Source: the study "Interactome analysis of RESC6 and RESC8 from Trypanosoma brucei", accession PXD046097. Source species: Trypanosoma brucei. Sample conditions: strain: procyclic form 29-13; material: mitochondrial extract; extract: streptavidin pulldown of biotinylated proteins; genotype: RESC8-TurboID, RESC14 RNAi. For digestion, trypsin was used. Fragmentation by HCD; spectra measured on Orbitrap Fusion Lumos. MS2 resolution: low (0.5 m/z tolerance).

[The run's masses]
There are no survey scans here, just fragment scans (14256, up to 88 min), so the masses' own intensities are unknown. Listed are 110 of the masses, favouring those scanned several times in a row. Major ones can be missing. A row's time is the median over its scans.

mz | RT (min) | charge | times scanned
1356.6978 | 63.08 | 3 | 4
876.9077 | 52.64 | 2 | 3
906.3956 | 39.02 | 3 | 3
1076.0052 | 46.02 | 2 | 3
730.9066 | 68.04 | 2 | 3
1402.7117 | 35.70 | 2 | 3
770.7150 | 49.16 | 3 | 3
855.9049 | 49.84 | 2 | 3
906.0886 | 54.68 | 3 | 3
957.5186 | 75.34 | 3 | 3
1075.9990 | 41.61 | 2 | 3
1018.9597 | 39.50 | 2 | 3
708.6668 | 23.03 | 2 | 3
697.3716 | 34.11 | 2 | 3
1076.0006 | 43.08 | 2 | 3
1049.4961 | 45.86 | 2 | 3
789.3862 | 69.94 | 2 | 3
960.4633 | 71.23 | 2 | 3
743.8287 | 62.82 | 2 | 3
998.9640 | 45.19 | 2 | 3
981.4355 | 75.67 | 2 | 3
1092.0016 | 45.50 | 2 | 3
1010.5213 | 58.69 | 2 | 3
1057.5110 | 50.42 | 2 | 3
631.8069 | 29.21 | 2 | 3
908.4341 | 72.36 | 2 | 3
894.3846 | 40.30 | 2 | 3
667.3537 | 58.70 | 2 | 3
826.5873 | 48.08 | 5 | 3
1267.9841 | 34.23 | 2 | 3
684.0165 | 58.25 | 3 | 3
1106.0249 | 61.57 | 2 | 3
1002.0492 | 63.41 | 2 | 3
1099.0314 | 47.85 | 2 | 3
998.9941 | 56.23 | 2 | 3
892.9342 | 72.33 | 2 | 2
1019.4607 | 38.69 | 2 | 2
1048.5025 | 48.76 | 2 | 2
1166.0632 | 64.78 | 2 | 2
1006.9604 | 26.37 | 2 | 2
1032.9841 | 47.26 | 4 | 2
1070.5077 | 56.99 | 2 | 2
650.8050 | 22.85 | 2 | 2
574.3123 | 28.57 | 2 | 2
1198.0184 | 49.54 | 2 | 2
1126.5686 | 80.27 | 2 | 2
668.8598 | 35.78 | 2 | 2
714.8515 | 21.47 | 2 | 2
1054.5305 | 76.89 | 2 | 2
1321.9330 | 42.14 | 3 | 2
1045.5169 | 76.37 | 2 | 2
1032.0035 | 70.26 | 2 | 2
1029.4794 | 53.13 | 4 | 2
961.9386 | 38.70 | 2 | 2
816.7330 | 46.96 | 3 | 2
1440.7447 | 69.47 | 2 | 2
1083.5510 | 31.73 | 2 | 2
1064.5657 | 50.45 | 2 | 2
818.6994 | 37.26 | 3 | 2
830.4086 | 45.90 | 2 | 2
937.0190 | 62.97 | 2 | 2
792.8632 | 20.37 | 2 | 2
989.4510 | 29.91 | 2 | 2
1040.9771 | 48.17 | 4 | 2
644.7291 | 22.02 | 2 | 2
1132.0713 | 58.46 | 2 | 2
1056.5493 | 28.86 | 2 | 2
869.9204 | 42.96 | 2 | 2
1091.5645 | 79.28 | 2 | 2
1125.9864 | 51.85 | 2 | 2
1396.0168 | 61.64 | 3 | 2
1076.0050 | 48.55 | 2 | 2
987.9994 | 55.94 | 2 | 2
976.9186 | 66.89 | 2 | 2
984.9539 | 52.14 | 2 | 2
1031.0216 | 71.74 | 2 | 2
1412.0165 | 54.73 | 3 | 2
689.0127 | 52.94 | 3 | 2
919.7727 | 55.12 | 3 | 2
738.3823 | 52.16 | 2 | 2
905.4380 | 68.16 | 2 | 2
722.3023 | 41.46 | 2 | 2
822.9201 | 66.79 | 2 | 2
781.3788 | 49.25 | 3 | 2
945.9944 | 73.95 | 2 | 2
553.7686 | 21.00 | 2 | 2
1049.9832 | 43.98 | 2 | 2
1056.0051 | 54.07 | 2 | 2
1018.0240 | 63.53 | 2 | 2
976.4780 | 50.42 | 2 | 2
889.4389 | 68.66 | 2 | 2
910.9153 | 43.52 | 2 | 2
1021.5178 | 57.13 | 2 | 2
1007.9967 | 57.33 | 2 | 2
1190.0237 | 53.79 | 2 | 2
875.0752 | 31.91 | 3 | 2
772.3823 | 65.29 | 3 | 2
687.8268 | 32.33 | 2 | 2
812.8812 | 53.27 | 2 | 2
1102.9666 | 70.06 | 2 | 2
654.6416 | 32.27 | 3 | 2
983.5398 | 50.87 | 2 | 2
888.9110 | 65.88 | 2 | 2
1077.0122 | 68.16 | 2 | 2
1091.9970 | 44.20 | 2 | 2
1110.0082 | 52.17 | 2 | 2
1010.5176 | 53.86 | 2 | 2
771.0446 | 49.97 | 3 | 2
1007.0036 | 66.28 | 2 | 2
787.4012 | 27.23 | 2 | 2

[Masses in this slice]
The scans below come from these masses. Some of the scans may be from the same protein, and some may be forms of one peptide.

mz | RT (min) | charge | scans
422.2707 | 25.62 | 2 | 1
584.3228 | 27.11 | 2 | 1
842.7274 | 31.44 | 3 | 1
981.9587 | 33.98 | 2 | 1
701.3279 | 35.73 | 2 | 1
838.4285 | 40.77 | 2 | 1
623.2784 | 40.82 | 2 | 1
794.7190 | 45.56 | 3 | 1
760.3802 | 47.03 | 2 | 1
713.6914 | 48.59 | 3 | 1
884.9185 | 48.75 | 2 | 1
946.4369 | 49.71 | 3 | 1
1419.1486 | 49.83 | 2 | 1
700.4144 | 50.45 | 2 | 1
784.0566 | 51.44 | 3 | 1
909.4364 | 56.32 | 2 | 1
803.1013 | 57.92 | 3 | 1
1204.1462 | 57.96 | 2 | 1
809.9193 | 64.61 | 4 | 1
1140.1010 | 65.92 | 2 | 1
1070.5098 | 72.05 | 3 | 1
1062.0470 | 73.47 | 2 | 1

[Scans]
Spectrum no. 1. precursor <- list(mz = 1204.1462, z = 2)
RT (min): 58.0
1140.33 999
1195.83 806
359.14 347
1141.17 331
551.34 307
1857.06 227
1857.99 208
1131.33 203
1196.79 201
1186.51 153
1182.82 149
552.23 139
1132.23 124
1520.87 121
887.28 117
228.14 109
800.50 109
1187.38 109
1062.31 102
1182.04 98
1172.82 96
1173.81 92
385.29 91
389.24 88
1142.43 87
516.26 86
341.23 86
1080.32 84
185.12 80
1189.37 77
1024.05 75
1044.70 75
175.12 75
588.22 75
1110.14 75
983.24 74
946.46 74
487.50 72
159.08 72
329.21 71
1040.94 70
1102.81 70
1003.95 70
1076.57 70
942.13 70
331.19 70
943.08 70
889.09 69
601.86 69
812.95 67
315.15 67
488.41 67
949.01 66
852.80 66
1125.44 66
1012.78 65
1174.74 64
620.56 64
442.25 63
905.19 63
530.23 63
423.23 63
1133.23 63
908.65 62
First choice: RSDQTVISPFQANLIADTFRK (fairly high)
Protein: RNA-editing substrate-binding complex 8 protein HEAT repeats domain-containing protein (Tb10.6k15.0150, Q389W4)
Ion assignments:
551.34 y4
1520.87 y13
359.14 b3
588.22 b5
800.50 b7
887.28 b8
1857.06 b17
946.46 y8-NH3
341.23 b3-H2O
331.19 a3
1131.33 b20^2 or b10
552.23 y4 13C
1857.99 b17 13C

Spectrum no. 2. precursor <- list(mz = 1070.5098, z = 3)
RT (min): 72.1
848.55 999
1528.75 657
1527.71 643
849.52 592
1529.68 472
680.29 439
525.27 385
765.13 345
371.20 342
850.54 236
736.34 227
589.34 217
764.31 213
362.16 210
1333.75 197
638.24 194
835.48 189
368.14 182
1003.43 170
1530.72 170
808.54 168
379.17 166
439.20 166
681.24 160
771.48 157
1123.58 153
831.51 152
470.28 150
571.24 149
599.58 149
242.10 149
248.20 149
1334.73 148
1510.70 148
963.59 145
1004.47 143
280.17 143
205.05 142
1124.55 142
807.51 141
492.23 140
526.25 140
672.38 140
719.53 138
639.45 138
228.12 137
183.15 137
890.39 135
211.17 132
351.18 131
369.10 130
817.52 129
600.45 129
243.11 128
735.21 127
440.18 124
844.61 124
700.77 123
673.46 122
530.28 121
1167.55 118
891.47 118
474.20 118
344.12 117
First choice: LEQVC(cam)FAPLSAYGM(ox)VPGSYC(cam)DPLLYNTK (fairly high)
Protein: Uncharacterized protein (TB927.1.4230, Q4GYF5)
Ion assignments:
248.20 y2
362.16 y3
525.27 y4
638.24 y5
848.55 y7
963.59 y8
1123.58 y9
1527.71 y13
371.20 b3
470.28 b4
890.39 b16^2
831.51 y7-NH3
1510.70 y13-NH3
526.25 y4 13C
849.52 y7 13C
1528.75 y13 13C

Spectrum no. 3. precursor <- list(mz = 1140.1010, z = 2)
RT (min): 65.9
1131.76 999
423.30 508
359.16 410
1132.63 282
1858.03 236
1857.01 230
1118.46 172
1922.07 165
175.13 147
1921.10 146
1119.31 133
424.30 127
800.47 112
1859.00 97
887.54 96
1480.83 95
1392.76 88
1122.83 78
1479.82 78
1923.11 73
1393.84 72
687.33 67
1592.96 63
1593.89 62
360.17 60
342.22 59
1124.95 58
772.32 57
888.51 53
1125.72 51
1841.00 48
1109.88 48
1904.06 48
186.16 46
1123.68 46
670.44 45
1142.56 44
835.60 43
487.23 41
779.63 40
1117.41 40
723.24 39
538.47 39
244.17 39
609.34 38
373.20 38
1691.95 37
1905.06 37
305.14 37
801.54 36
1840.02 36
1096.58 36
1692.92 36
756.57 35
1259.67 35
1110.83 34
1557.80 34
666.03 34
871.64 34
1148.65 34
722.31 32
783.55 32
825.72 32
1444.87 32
Relative to scan 1, this peptide measures about 128.09 Da lighter. Recurring here: that scan's b3, b7, b8 and b17. Shifted by that mass: scan 1's y4 to 423.30 (y3 here), y13 to 1392.76 (y12 here).
First choice: RSDQTVISPFQANLIADTFR (high)
Protein: RNA-editing substrate-binding complex 8 protein HEAT repeats domain-containing protein (Tb10.6k15.0150, Q389W4)
Ion assignments:
175.13 y1
423.30 y3
538.47 y4
609.34 y5
722.31 y6
835.60 y7
1148.65 y10
1392.76 y12
1479.82 y13
1592.96 y14
1691.95 y15
1921.10 y17
244.17 b2
359.16 b3
487.23 b4
687.33 b6
800.47 b7
887.54 b8
1259.67 b11
1444.87 b13
1557.80 b14
1857.01 b17
305.14 y2-NH3
1904.06 y17-NH3
342.22 b3-NH3
670.44 b6-NH3
783.55 b7-NH3
1840.02 b17-NH3
360.17 b3 13C
424.30 y3 13C
801.54 b7 13C
888.51 b8 13C
1393.84 y12 13C
1593.89 y14 13C
1692.92 y15 13C
1841.00 b17-NH3 13C
1858.03 b17 13C
1905.06 y17-NH3 13C
1922.07 y17 13C

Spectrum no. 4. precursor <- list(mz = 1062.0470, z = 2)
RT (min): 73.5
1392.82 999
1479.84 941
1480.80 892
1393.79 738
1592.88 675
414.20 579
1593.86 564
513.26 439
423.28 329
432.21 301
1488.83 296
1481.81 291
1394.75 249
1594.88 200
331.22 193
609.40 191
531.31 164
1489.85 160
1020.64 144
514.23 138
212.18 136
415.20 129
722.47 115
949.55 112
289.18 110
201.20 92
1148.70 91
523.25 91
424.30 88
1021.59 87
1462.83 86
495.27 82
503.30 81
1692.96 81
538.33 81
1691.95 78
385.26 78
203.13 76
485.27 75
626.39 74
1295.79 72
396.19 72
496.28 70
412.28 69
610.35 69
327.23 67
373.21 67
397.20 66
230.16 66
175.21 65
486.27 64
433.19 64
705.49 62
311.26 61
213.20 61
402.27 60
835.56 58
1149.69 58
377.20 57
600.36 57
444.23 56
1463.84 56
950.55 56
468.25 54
Against scan 3, this peptide measures about 156.11 Da lighter. Recurring here: scan 3's y5, y6, y7, y10, y12, y13, y14 and y15. Moved by the same mass: scan 3's b3 to 203.13 (b2 here), b4 to 331.22 (b3 here), b6 to 531.31 (b5 here).
First choice: SDQTVISPFQANLIADTFR (high)
Protein: RNA-editing substrate-binding complex 8 protein HEAT repeats domain-containing protein (Tb10.6k15.0150, Q389W4)
Ion assignments:
423.28 y3
538.33 y4
609.40 y5
722.47 y6
835.56 y7
949.55 y8
1020.64 y9
1148.70 y10
1295.79 y11
1392.82 y12
1479.84 y13
1592.88 y14
1691.95 y15
203.13 b2
331.22 b3
432.21 b4
531.31 b5
705.49 y6-NH3
1462.83 y13-NH3
414.20 b4-H2O
513.26 b5-H2O
626.39 b6-H2O
503.30 a5
424.30 y3 13C
433.19 b4 13C
610.35 y5 13C
950.55 y8 13C
1021.59 y9 13C
1149.69 y10 13C
1393.79 y12 13C
1463.84 y13-NH3 13C
1480.80 y13 13C
1593.86 y14 13C
1692.96 y15 13C

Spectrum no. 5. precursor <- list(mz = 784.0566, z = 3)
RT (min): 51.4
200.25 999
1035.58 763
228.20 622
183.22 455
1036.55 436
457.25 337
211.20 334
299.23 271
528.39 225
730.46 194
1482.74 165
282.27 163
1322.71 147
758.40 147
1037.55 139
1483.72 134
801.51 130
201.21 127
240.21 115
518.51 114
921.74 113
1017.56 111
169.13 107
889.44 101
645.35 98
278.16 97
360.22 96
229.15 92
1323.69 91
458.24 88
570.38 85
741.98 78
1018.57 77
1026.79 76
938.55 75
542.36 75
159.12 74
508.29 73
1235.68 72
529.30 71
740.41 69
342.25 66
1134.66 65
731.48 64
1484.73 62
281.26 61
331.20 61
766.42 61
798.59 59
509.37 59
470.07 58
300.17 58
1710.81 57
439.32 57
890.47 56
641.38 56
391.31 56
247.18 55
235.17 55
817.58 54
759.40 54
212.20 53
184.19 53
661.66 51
First choice: NIAPIMDIC(cam)STVPHASDHLMK (high)
Protein: RNA-editing substrate-binding complex 8 protein HEAT repeats domain-containing protein (Tb10.6k15.0150, Q389W4)
Ion assignments:
278.16 y2
391.31 y3
528.39 y4
730.46 y6
801.51 y7
938.55 y8
1035.58 y9
518.51 y9^2
1134.66 y10
1235.68 y11
1322.71 y12
1482.74 y13
741.98 y13^2
798.59 y14^2
1710.81 y15
921.74 y16^2
1026.79 y18^2
228.20 b2
299.23 b3
211.20 b2-NH3
281.26 b3-H2O
282.27 b3-NH3
766.42 b14-H2O^2
200.25 a2
1017.56 y9-H2O or y18-H2O^2
529.30 y4 13C
731.48 y6 13C
1036.55 y9 13C
1323.69 y12 13C
1483.72 y13 13C

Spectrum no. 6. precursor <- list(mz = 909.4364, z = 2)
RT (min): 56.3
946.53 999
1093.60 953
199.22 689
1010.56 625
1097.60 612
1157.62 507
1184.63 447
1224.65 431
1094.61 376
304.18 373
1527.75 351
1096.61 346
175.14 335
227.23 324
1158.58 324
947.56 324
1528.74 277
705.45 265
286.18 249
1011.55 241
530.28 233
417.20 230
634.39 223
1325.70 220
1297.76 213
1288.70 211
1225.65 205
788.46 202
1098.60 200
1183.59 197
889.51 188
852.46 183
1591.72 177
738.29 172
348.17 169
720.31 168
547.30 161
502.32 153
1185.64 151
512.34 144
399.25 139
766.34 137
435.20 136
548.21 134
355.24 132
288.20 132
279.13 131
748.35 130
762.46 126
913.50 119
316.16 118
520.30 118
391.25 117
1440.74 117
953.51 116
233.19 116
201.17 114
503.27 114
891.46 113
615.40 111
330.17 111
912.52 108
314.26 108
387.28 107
First choice: LLSDTMFGTM(ox)ASC(cam)VIR (high)
Protein: RNA-editing substrate-binding complex 8 protein HEAT repeats domain-containing protein (Tb10.6k15.0150, Q389W4)
Ion assignments:
175.14 y1
288.20 y2
387.28 y3
547.30 y4
634.39 y5
705.45 y6
852.46 y7
953.51 y8
1010.56 y9
1157.62 y10
1288.70 y11
1591.72 y14
227.23 b2
314.26 b3
530.28 b5
1184.63 b11
512.34 b5-H2O
199.22 a2
286.18 a3
502.32 a5
1011.55 y9 13C
1158.58 y10 13C
1185.64 b11 13C

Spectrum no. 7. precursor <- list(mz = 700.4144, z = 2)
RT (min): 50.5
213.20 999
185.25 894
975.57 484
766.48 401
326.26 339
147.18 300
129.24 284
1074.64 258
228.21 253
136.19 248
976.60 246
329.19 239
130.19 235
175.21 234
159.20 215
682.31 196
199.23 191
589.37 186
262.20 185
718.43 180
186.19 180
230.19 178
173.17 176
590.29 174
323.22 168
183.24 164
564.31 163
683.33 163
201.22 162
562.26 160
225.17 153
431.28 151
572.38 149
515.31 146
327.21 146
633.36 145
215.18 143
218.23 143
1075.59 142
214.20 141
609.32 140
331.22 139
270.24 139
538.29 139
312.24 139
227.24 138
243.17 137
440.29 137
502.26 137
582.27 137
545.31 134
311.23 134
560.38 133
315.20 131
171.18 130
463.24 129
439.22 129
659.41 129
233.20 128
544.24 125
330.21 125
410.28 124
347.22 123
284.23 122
First choice: VLIVGSLESANVAK (high)
Protein: Uncharacterized protein (Tb09.211.1880, Q38DW6)
Ion assignments:
147.18 y1
218.23 y2
431.28 y4
502.26 y5
589.37 y6
718.43 y7
975.57 y10
1074.64 y11
213.20 b2
326.26 b3
129.24 y1-H2O
201.22 y2-NH3
572.38 y6-NH3
185.25 a2
976.60 y10 13C
1075.59 y11 13C

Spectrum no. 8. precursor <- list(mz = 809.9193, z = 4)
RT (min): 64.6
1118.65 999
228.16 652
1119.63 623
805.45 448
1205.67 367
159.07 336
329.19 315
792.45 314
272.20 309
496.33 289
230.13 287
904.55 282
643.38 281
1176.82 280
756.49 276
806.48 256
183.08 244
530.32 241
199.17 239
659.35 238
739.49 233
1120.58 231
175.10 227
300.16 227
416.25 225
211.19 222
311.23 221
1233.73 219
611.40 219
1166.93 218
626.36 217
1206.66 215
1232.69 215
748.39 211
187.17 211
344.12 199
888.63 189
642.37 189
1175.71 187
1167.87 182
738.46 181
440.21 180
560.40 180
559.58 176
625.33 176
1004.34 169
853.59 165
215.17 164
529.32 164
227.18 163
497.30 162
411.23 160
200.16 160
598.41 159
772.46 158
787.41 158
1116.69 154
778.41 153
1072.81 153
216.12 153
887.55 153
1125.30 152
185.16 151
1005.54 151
First choice: INTQW(ox)LLTSGTTEANAWKSTLVGHDTFTK (very low); INTQWLLTSGTTEANAW(ox)KSTLVGHDTFTK (very low)
Too few site-determining ions to place the modification firmly.
Protein: Streptavidin (P22629, Streptomyces avidinii), a common contaminant, if the peptide is right
Ion assignments for the first candidate:
496.33 y4
611.40 y5
748.39 y6
805.45 y7
904.55 y8
1118.65 y10
1205.67 y11
888.63 y16^2
1176.82 y22^2
228.16 b2
329.19 b3
659.35 b5
772.46 b6
211.19 b2-NH3
311.23 b3-H2O
440.21 b4-NH3
642.37 b5-NH3
159.07 Imm-W
806.48 y7 13C
1119.63 y10 13C
1206.66 y11 13C

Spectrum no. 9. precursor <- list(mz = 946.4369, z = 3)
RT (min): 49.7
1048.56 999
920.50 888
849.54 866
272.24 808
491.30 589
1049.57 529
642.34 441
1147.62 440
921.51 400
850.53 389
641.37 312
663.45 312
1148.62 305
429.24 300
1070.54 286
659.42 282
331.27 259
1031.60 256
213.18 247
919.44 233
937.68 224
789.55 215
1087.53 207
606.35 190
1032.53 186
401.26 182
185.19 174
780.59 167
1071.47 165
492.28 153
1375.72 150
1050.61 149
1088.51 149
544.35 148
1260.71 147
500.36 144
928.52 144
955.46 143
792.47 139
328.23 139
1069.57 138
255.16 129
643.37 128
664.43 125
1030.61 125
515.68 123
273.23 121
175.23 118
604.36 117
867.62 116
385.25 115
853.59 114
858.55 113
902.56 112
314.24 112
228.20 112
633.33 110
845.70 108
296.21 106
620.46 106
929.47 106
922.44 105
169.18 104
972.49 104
First choice: QGKETDPSEDPDYDLVQAGEYVEPR (high)
Protein: Uncharacterized protein (TB927.1.4230, Q4GYF5)
Ion assignments:
175.23 y1
272.24 y2
401.26 y3
500.36 y4
663.45 y5
792.47 y6
849.54 y7
920.50 y8
1048.56 y9
1147.62 y10
1260.71 y11
1375.72 y12
314.24 b3
544.35 b5
659.42 b6
972.49 b9
1087.53 b10
789.55 b14^2
902.56 y8-H2O
1030.61 y9-H2O
169.18 b2-NH3
296.21 b3-H2O
642.34 b6-NH3
955.46 b9-NH3
1069.57 b10-H2O
1070.54 b10-NH3
780.59 b14-H2O^2
641.37 b6-H2O or b12-H2O^2
643.37 b6-NH3 13C
664.43 y5 13C
850.53 y7 13C
921.51 y8 13C
1049.57 y9 13C
1071.47 b10-NH3 13C
1088.51 b10 13C
1148.62 y10 13C

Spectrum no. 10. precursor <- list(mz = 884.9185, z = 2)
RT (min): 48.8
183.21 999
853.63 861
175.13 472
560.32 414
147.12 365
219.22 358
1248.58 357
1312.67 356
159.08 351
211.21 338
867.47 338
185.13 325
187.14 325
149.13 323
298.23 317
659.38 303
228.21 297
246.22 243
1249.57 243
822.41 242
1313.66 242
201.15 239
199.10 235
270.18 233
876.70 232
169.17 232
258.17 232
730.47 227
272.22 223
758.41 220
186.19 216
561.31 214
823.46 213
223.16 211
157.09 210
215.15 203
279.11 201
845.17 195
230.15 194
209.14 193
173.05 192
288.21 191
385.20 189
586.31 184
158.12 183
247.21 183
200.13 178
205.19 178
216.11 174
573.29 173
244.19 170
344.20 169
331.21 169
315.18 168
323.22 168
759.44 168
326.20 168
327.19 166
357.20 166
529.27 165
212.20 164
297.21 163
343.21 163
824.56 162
First choice: none found

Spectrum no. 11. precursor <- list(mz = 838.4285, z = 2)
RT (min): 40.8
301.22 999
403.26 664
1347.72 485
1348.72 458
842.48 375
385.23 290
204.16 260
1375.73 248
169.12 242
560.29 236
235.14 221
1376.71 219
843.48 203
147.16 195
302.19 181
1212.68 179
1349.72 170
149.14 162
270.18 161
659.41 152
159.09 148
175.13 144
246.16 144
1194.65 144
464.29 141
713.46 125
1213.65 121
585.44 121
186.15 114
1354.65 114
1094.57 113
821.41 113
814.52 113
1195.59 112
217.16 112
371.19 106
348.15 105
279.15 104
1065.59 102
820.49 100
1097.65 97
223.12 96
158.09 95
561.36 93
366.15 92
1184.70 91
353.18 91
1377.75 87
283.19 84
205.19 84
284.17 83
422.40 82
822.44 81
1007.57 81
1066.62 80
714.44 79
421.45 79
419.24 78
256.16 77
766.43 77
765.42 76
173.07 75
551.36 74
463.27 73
First choice: RTEVVQEPWSYPGK (high)
Protein: Uncharacterized protein (TB927.1.4230, Q4GYF5)
Ion assignments:
147.16 y1
204.16 y2
301.22 y3
464.29 y4
551.36 y5
585.44 b5
713.46 b6
842.48 b7
1212.68 b10
1375.73 b11
765.42 b13^2
186.15 y2-H2O
283.19 y3-H2O
1194.65 b10-H2O
814.52 a7
1097.65 a9
1347.72 a11
159.09 Imm-W
843.48 b7 13C
1213.65 b10 13C
1376.71 b11 13C

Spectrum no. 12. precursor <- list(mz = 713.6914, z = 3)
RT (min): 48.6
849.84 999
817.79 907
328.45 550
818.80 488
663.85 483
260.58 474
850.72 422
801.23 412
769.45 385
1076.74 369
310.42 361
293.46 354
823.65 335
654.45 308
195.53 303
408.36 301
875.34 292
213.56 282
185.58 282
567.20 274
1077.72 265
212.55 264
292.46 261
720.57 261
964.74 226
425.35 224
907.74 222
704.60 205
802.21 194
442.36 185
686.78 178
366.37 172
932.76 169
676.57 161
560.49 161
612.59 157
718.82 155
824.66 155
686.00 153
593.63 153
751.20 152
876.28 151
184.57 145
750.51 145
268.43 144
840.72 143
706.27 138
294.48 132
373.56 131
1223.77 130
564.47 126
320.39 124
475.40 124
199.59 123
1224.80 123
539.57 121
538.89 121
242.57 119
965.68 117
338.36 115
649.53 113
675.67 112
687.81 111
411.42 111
First choice: NPDDPTEM(ox)FPRPPQQILK (high)
Protein: Uncharacterized protein (TB927.1.4230, Q4GYF5)
Ion assignments:
373.56 y3
823.65 y7
1076.74 y9
538.89 y9^2
1223.77 y10
686.00 y11^2
750.51 y12^2
801.23 y13^2
849.84 y14^2
964.74 y16^2
442.36 b4
769.45 b7
840.72 y14-H2O^2
612.59 y10^2 or y5-NH3
824.66 y7 13C
1077.72 y9 13C
1224.80 y10 13C

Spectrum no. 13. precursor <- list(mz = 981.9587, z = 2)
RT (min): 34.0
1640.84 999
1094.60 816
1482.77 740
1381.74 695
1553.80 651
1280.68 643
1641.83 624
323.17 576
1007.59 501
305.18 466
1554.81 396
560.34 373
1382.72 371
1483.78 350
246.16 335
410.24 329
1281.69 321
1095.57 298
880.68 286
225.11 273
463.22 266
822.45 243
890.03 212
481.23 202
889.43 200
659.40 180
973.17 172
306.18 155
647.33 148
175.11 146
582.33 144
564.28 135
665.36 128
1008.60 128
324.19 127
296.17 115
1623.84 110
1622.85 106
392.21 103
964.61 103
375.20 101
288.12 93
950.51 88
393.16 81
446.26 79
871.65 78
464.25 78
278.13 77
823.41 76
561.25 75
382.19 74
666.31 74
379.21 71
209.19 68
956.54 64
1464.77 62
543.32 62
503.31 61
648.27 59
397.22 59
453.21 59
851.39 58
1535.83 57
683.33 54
First choice: NAHSATTWSGQYVGGAEAR (high)
Protein: Streptavidin (P22629, Streptomyces avidinii), a common contaminant
Ion assignments:
175.11 y1
246.16 y2
375.20 y3
446.26 y4
503.31 y5
560.34 y6
659.40 y7
822.45 y8
950.51 y9
1007.59 y10
1094.60 y11
1280.68 y12
1381.74 y13
1482.77 y14
1553.80 y15
1640.84 y16
889.43 y17^2
323.17 b3
410.24 b4
481.23 b5
582.33 b6
683.33 b7
956.54 b9
543.32 y6-NH3
1464.77 y14-H2O
1535.83 y15-H2O
1622.85 y16-H2O
880.68 y17-H2O^2
305.18 b3-H2O
392.21 b4-H2O
463.22 b5-H2O
564.28 b6-H2O
665.36 b7-H2O
851.39 b8-H2O
382.19 a4
453.21 a5
973.17 precursor-H2O^2
561.25 y6 13C
823.41 y8 13C
1008.60 y10 13C
1095.57 y11 13C
1281.69 y12 13C
1382.72 y13 13C
1483.78 y14 13C
1554.81 y15 13C
1641.83 y16 13C

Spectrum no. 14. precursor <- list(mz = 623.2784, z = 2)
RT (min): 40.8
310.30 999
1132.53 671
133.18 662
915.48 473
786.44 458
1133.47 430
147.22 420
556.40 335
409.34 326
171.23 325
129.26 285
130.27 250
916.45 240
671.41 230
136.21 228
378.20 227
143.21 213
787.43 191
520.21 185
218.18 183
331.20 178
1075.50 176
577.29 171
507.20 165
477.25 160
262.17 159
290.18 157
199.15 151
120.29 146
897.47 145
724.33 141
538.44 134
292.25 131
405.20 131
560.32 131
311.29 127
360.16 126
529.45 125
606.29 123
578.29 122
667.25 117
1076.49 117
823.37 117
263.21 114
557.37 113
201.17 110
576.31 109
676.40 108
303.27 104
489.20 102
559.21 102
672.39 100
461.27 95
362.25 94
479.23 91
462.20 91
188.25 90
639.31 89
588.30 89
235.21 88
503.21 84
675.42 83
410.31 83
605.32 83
First choice: LGC(cam)EDDFVYK (high)
Protein: RNA-editing substrate-binding complex 8 protein HEAT repeats domain-containing protein (Tb10.6k15.0150, Q389W4)
Ion assignments:
147.22 y1
310.30 y2
409.34 y3
556.40 y4
671.41 y5
786.44 y6
915.48 y7
1075.50 y8
1132.53 y9
171.23 b2
331.20 b3
129.26 y1-H2O
292.25 y2-H2O
897.47 y7-H2O
143.21 a2
303.27 a3
538.44 y8^2 or y4-H2O
120.29 Imm-F
136.21 Imm-Y
410.31 y3 13C
557.37 y4 13C
672.39 y5 13C
787.43 y6 13C
916.45 y7 13C
1076.49 y8 13C
1133.47 y9 13C

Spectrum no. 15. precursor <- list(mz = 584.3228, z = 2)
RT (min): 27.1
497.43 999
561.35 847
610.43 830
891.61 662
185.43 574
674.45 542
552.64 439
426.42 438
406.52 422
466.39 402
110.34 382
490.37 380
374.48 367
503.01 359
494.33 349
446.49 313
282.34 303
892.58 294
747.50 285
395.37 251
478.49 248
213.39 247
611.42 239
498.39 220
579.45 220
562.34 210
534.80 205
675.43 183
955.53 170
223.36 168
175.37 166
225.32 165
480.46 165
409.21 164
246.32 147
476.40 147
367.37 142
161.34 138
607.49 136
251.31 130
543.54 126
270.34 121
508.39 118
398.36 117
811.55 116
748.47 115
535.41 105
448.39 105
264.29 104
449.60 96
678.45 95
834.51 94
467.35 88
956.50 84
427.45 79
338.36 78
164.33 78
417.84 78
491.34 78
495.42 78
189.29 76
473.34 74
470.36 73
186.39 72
First choice: VLGSHIAPM(ox)AR (high)
Protein: RNA-editing substrate-binding complex 8 protein HEAT repeats domain-containing protein (Tb10.6k15.0150, Q389W4)
Ion assignments:
246.32 y2
490.37 y4
561.35 y5
674.45 y6
811.55 y7
406.52 y7^2
955.53 y9
478.49 y9^2
534.80 y10^2
270.34 b3
494.33 b5
607.49 b6
678.45 b7
497.43 b10^2
473.34 y4-NH3
476.40 b5-H2O
579.45 a6
747.50 a8
110.34 Imm-H
491.34 y4 13C
495.42 b5 13C
562.34 y5 13C
675.43 y6 13C
956.50 y9 13C

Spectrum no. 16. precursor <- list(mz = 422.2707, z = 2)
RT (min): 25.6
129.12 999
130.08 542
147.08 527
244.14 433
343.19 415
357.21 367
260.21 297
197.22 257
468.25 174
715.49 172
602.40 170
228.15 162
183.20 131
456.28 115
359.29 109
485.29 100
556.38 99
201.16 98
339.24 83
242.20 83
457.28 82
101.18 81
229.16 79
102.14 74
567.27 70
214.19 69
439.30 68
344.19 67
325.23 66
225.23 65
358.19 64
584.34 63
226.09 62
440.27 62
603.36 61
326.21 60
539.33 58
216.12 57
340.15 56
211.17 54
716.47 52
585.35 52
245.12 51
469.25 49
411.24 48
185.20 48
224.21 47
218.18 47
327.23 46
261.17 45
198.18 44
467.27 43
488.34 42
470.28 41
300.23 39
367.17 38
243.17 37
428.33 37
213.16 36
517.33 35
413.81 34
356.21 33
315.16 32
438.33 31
First choice: KINEVLK (high)
Protein: RNA-editing substrate-binding complex 8 protein HEAT repeats domain-containing protein (Tb10.6k15.0150, Q389W4)
Ion assignments:
147.08 y1
260.21 y2
359.29 y3
488.34 y4
602.40 y5
715.49 y6
242.20 b2
356.21 b3
485.29 b4
129.12 y1-H2O
224.21 b2-H2O
225.23 b2-NH3
339.24 b3-NH3
467.27 b4-H2O
468.25 b4-NH3
567.27 b5-NH3
101.18 a1
214.19 a2
556.38 a5
469.25 b4-NH3 13C
603.36 y5 13C
716.47 y6 13C

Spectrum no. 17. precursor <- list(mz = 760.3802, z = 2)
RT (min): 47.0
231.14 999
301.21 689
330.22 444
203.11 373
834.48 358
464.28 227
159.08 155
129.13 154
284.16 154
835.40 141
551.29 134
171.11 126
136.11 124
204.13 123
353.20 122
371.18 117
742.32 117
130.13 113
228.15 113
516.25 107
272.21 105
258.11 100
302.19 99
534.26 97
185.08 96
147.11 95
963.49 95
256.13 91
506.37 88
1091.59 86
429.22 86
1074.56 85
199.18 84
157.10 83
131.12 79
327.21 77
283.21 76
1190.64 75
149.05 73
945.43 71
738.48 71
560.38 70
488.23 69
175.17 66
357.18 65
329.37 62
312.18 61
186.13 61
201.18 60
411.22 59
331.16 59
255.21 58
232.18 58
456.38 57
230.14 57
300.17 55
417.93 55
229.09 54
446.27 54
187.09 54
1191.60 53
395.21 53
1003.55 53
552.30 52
Compared with scan 11, the neutral mass is about 156.10 Da lighter. Recurring here: that scan's y1, y2, y3, y4 and y5. Shifted by that mass: scan 11's b5 to 429.22 (b4 here).
First choice: TEVVQEPWSYPGK (high)
Protein: Uncharacterized protein (TB927.1.4230, Q4GYF5)
Ion assignments:
147.11 y1
204.13 y2
301.21 y3
464.28 y4
551.29 y5
834.48 y7
417.93 y7^2
963.49 y8
1091.59 y9
1190.64 y10
231.14 b2
330.22 b3
429.22 b4
129.13 y1-H2O
283.21 y3-H2O
284.16 y3-NH3
446.27 y4-H2O
534.26 y5-NH3
945.43 y8-H2O
1074.56 y9-NH3
312.18 b3-H2O
411.22 b4-H2O
203.11 a2
136.11 Imm-Y
159.08 Imm-W
552.30 y5 13C
835.40 y7 13C

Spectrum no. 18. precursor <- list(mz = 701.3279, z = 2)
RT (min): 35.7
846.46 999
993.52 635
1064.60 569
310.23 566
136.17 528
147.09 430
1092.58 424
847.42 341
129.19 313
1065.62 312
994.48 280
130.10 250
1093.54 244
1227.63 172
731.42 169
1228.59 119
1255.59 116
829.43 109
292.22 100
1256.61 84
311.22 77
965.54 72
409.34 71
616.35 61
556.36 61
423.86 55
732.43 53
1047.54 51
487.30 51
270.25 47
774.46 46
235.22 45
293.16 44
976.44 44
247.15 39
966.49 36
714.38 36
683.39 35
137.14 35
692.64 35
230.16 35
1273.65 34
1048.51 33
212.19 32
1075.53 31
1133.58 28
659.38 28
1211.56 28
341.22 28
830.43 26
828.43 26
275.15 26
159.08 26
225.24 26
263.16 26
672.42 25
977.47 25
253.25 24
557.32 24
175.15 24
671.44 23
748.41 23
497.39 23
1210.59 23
Against scan 14, this peptide measures about 156.10 Da heavier. Shared peaks include scan 14's y1, y2, y3, y4 and y5. Shifted by that mass: scan 14's b3 to 487.30 (b4 here).
First choice: RLGC(cam)EDDFVYK (high)
Protein: RNA-editing substrate-binding complex 8 protein HEAT repeats domain-containing protein (Tb10.6k15.0150, Q389W4)
Ion assignments:
147.09 y1
310.23 y2
409.34 y3
556.36 y4
671.44 y5
270.25 b2
487.30 b4
616.35 b5
731.42 b6
846.46 b7
993.52 b8
1092.58 b9
1255.59 b10
292.22 y2-H2O
253.25 b2-NH3
714.38 b6-NH3
828.43 b7-H2O
829.43 b7-NH3
976.44 b8-NH3
129.19 a1
965.54 a8
1064.60 a9
1227.63 y10-H2O or a10
136.17 Imm-Y
557.32 y4 13C
732.43 b6 13C
830.43 b7-NH3 13C
847.42 b7 13C
977.47 b8-NH3 13C
994.48 b8 13C
1093.54 b9 13C
1256.61 b10 13C

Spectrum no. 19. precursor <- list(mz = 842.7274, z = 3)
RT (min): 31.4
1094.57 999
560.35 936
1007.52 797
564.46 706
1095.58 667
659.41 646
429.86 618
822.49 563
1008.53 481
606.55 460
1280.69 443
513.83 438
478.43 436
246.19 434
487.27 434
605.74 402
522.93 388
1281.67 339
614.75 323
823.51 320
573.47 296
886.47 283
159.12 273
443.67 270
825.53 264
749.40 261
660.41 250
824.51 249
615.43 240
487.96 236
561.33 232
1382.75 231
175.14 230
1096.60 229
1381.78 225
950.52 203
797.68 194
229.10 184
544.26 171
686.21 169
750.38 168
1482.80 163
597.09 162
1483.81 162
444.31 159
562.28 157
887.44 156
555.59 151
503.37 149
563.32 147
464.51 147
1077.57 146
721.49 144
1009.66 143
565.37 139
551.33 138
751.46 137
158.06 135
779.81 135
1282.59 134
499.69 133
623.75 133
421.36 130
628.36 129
First choice: NNYRNAH(ox)SATTWSGQYVGGAEAR (very low)
Protein: Streptavidin (P22629, Streptomyces avidinii), a common contaminant, if the peptide is right
Ion assignments:
175.14 y1
246.19 y2
503.37 y5
560.35 y6
659.41 y7
822.49 y8
950.52 y9
1007.52 y10
1094.57 y11
1280.69 y12
1381.78 y13
1482.80 y14
229.10 b2
886.47 b7
443.67 b7^2
487.27 b8^2
522.93 b9^2
573.47 b10^2
158.06 y1-NH3
1077.57 y11-NH3
159.12 Imm-W
561.33 y6 13C
660.41 y7 13C
823.51 y8 13C
887.44 b7 13C
1008.53 y10 13C
1095.58 y11 13C
1281.67 y12 13C
1382.75 y13 13C
1483.81 y14 13C

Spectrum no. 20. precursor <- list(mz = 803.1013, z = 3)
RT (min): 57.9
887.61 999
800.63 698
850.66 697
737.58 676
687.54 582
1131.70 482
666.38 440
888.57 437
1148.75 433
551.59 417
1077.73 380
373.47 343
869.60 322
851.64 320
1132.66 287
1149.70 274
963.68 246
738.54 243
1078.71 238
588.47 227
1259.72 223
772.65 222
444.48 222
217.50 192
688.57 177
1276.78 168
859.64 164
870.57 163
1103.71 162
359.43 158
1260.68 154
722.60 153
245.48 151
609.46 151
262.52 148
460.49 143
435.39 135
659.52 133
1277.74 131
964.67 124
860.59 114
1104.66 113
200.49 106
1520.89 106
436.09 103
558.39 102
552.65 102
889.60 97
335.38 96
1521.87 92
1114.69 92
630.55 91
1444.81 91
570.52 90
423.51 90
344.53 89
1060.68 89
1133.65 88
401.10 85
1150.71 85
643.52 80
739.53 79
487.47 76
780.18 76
Same neutral mass as scan 1, in a different charge state and at about the same time. The peaks in common include scan 1's b3, b5, b7, b8, y4 and y13.
First choice: RSDQTVISPFQANLIADTFRK (high)
Protein: RNA-editing substrate-binding complex 8 protein HEAT repeats domain-containing protein (Tb10.6k15.0150, Q389W4)
Ion assignments:
551.59 y4
737.58 y6
850.66 y7
963.68 y8
1077.73 y9
1148.75 y10
1276.78 y11
1520.89 y13
359.43 b3
487.47 b4
588.47 b5
687.54 b6
344.53 b6^2
800.63 b7
401.10 b7^2
887.61 b8
444.48 b8^2
1131.70 b10
1259.72 b11
1444.81 b13
1060.68 y9-NH3
869.60 b8-H2O
1114.69 b10-NH3
659.52 a6
859.64 a8
552.65 y4 13C
688.57 b6 13C
738.54 y6 13C
851.64 y7 13C
888.57 b8 13C
964.67 y8 13C
1078.71 y9 13C
1132.66 b10 13C
1149.70 y10 13C
1260.68 b11 13C
1277.74 y11 13C
1521.87 y13 13C

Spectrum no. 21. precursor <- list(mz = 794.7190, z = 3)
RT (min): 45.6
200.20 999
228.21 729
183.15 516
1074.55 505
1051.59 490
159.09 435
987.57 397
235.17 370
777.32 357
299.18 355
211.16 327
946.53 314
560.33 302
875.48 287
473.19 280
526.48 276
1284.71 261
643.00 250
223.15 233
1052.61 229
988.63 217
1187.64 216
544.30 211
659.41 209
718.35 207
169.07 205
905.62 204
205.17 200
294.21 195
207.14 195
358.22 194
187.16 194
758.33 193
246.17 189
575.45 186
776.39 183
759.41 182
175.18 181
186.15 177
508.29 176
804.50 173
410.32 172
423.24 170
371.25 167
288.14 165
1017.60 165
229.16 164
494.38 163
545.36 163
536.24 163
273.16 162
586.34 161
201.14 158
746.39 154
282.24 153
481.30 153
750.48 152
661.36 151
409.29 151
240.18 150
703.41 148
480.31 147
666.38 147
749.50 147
First choice: NIAPIM(ox)DIC(cam)STVPHASDHLM(ox)K (high)
Protein: RNA-editing substrate-binding complex 8 protein HEAT repeats domain-containing protein (Tb10.6k15.0150, Q389W4)
Ion assignments:
294.21 y2
544.30 y4
659.41 y5
746.39 y6
409.29 y7^2
1051.59 y9
228.21 b2
299.18 b3
666.38 b12^2
211.16 b2-NH3
282.24 b3-NH3
200.20 a2
1052.61 y9 13C

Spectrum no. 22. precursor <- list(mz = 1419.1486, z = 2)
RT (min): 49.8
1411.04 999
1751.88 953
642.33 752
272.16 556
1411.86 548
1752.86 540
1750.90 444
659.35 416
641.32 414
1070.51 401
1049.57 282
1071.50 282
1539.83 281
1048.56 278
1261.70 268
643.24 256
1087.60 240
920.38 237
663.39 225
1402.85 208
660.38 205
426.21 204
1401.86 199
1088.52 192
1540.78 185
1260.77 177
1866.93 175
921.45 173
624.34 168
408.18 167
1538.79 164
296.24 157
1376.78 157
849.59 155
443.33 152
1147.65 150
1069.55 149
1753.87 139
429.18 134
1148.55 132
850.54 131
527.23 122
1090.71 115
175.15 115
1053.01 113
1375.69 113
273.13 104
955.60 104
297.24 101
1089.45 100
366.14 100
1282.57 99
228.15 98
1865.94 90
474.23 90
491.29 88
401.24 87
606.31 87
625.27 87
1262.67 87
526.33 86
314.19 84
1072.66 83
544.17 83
Same neutral mass as scan 9, in a different charge state and at about the same time. Recurring here: that scan's y3, y5, y7, y8, y9, y10, y11 and y12.
First choice: QGKETDPSEDPDYDLVQAGEYVEPR (high)
Protein: Uncharacterized protein (TB927.1.4230, Q4GYF5)
Ion assignments:
175.15 y1
272.16 y2
401.24 y3
663.39 y5
849.59 y7
920.38 y8
1048.56 y9
1147.65 y10
1260.77 y11
1375.69 y12
1538.79 y13
1750.90 y15
1865.94 y16
314.19 b3
443.33 b4
544.17 b5
659.35 b6
1087.60 b10
296.24 b3-H2O
426.21 b4-NH3
526.33 b5-H2O
527.23 b5-NH3
641.32 b6-H2O
642.33 b6-NH3
1069.55 b10-H2O
1070.51 b10-NH3
1282.57 b12-NH3
1411.04 precursor-NH3^2
643.24 b6-NH3 13C
660.38 b6 13C
921.45 y8 13C
1071.50 b10-NH3 13C
1088.52 b10 13C
1148.55 y10 13C

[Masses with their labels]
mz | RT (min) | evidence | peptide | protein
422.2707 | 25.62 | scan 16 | KINEVLK | RNA-editing substrate-binding complex 8 protein HEAT repeats domain-containing protein (Q389W4)
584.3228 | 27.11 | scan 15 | VLGSHIAPM(ox)AR | RNA-editing substrate-binding complex 8 protein HEAT repeats domain-containing protein (Q389W4)
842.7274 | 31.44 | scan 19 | NNYRNAH(ox)SATTWSGQYVGGAEAR (only a guess) | Streptavidin (P22629) of Streptomyces avidinii, a contaminant, if the peptide is right
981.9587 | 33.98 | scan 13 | NAHSATTWSGQYVGGAEAR | Streptavidin (P22629) of Streptomyces avidinii, a contaminant
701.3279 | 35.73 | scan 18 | RLGC(cam)EDDFVYK | RNA-editing substrate-binding complex 8 protein HEAT repeats domain-containing protein (Q389W4)
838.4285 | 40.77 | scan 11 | RTEVVQEPWSYPGK | Uncharacterized protein (Q4GYF5)
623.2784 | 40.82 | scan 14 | LGC(cam)EDDFVYK | RNA-editing substrate-binding complex 8 protein HEAT repeats domain-containing protein (Q389W4)
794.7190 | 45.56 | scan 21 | NIAPIM(ox)DIC(cam)STVPHASDHLM(ox)K | RNA-editing substrate-binding complex 8 protein HEAT repeats domain-containing protein (Q389W4)
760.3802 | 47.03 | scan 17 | TEVVQEPWSYPGK | Uncharacterized protein (Q4GYF5)
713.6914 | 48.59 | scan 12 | NPDDPTEM(ox)FPRPPQQILK | Uncharacterized protein (Q4GYF5)
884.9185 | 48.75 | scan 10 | unassigned | -
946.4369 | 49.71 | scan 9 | QGKETDPSEDPDYDLVQAGEYVEPR | Uncharacterized protein (Q4GYF5)
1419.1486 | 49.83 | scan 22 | QGKETDPSEDPDYDLVQAGEYVEPR | Uncharacterized protein (Q4GYF5)
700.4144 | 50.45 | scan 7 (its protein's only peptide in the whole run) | VLIVGSLESANVAK | Uncharacterized protein (Q38DW6) (rests on one peptide)
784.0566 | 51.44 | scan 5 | NIAPIMDIC(cam)STVPHASDHLMK | RNA-editing substrate-binding complex 8 protein HEAT repeats domain-containing protein (Q389W4)
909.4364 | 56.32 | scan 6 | LLSDTMFGTM(ox)ASC(cam)VIR | RNA-editing substrate-binding complex 8 protein HEAT repeats domain-containing protein (Q389W4)
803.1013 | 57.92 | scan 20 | RSDQTVISPFQANLIADTFRK | RNA-editing substrate-binding complex 8 protein HEAT repeats domain-containing protein (Q389W4)
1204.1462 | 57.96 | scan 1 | RSDQTVISPFQANLIADTFRK | RNA-editing substrate-binding complex 8 protein HEAT repeats domain-containing protein (Q389W4)
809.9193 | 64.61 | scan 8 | INTQW(ox)LLTSGTTEANAWKSTLVGHDTFTK (only a guess) | Streptavidin (P22629) of Streptomyces avidinii, a contaminant, if the peptide is right
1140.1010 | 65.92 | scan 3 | RSDQTVISPFQANLIADTFR | RNA-editing substrate-binding complex 8 protein HEAT repeats domain-containing protein (Q389W4)
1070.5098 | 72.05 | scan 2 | LEQVC(cam)FAPLSAYGM(ox)VPGSYC(cam)DPLLYNTK | Uncharacterized protein (Q4GYF5)
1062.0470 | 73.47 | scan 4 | SDQTVISPFQANLIADTFR | RNA-editing substrate-binding complex 8 protein HEAT repeats domain-containing protein (Q389W4)

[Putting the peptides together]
- Scans 1, 3, 4, 5, 6, 14, 15, 16, 18, 20 and 21: 9 peptides of RNA-editing substrate-binding complex 8 protein HEAT repeats domain-containing protein (Tb10.6k15.0150, Q389W4). These scans cover residues 74-94, 134-140, 314-329, 338-358, 470-480 and 496-506 of its 545 residues.
- Scans 2, 9, 11, 12, 17 and 22: 5 peptides of Uncharacterized protein (TB927.1.4230, Q4GYF5). These scans cover residues 76-103, 140-157, 244-257 and 280-304 of its 426 residues.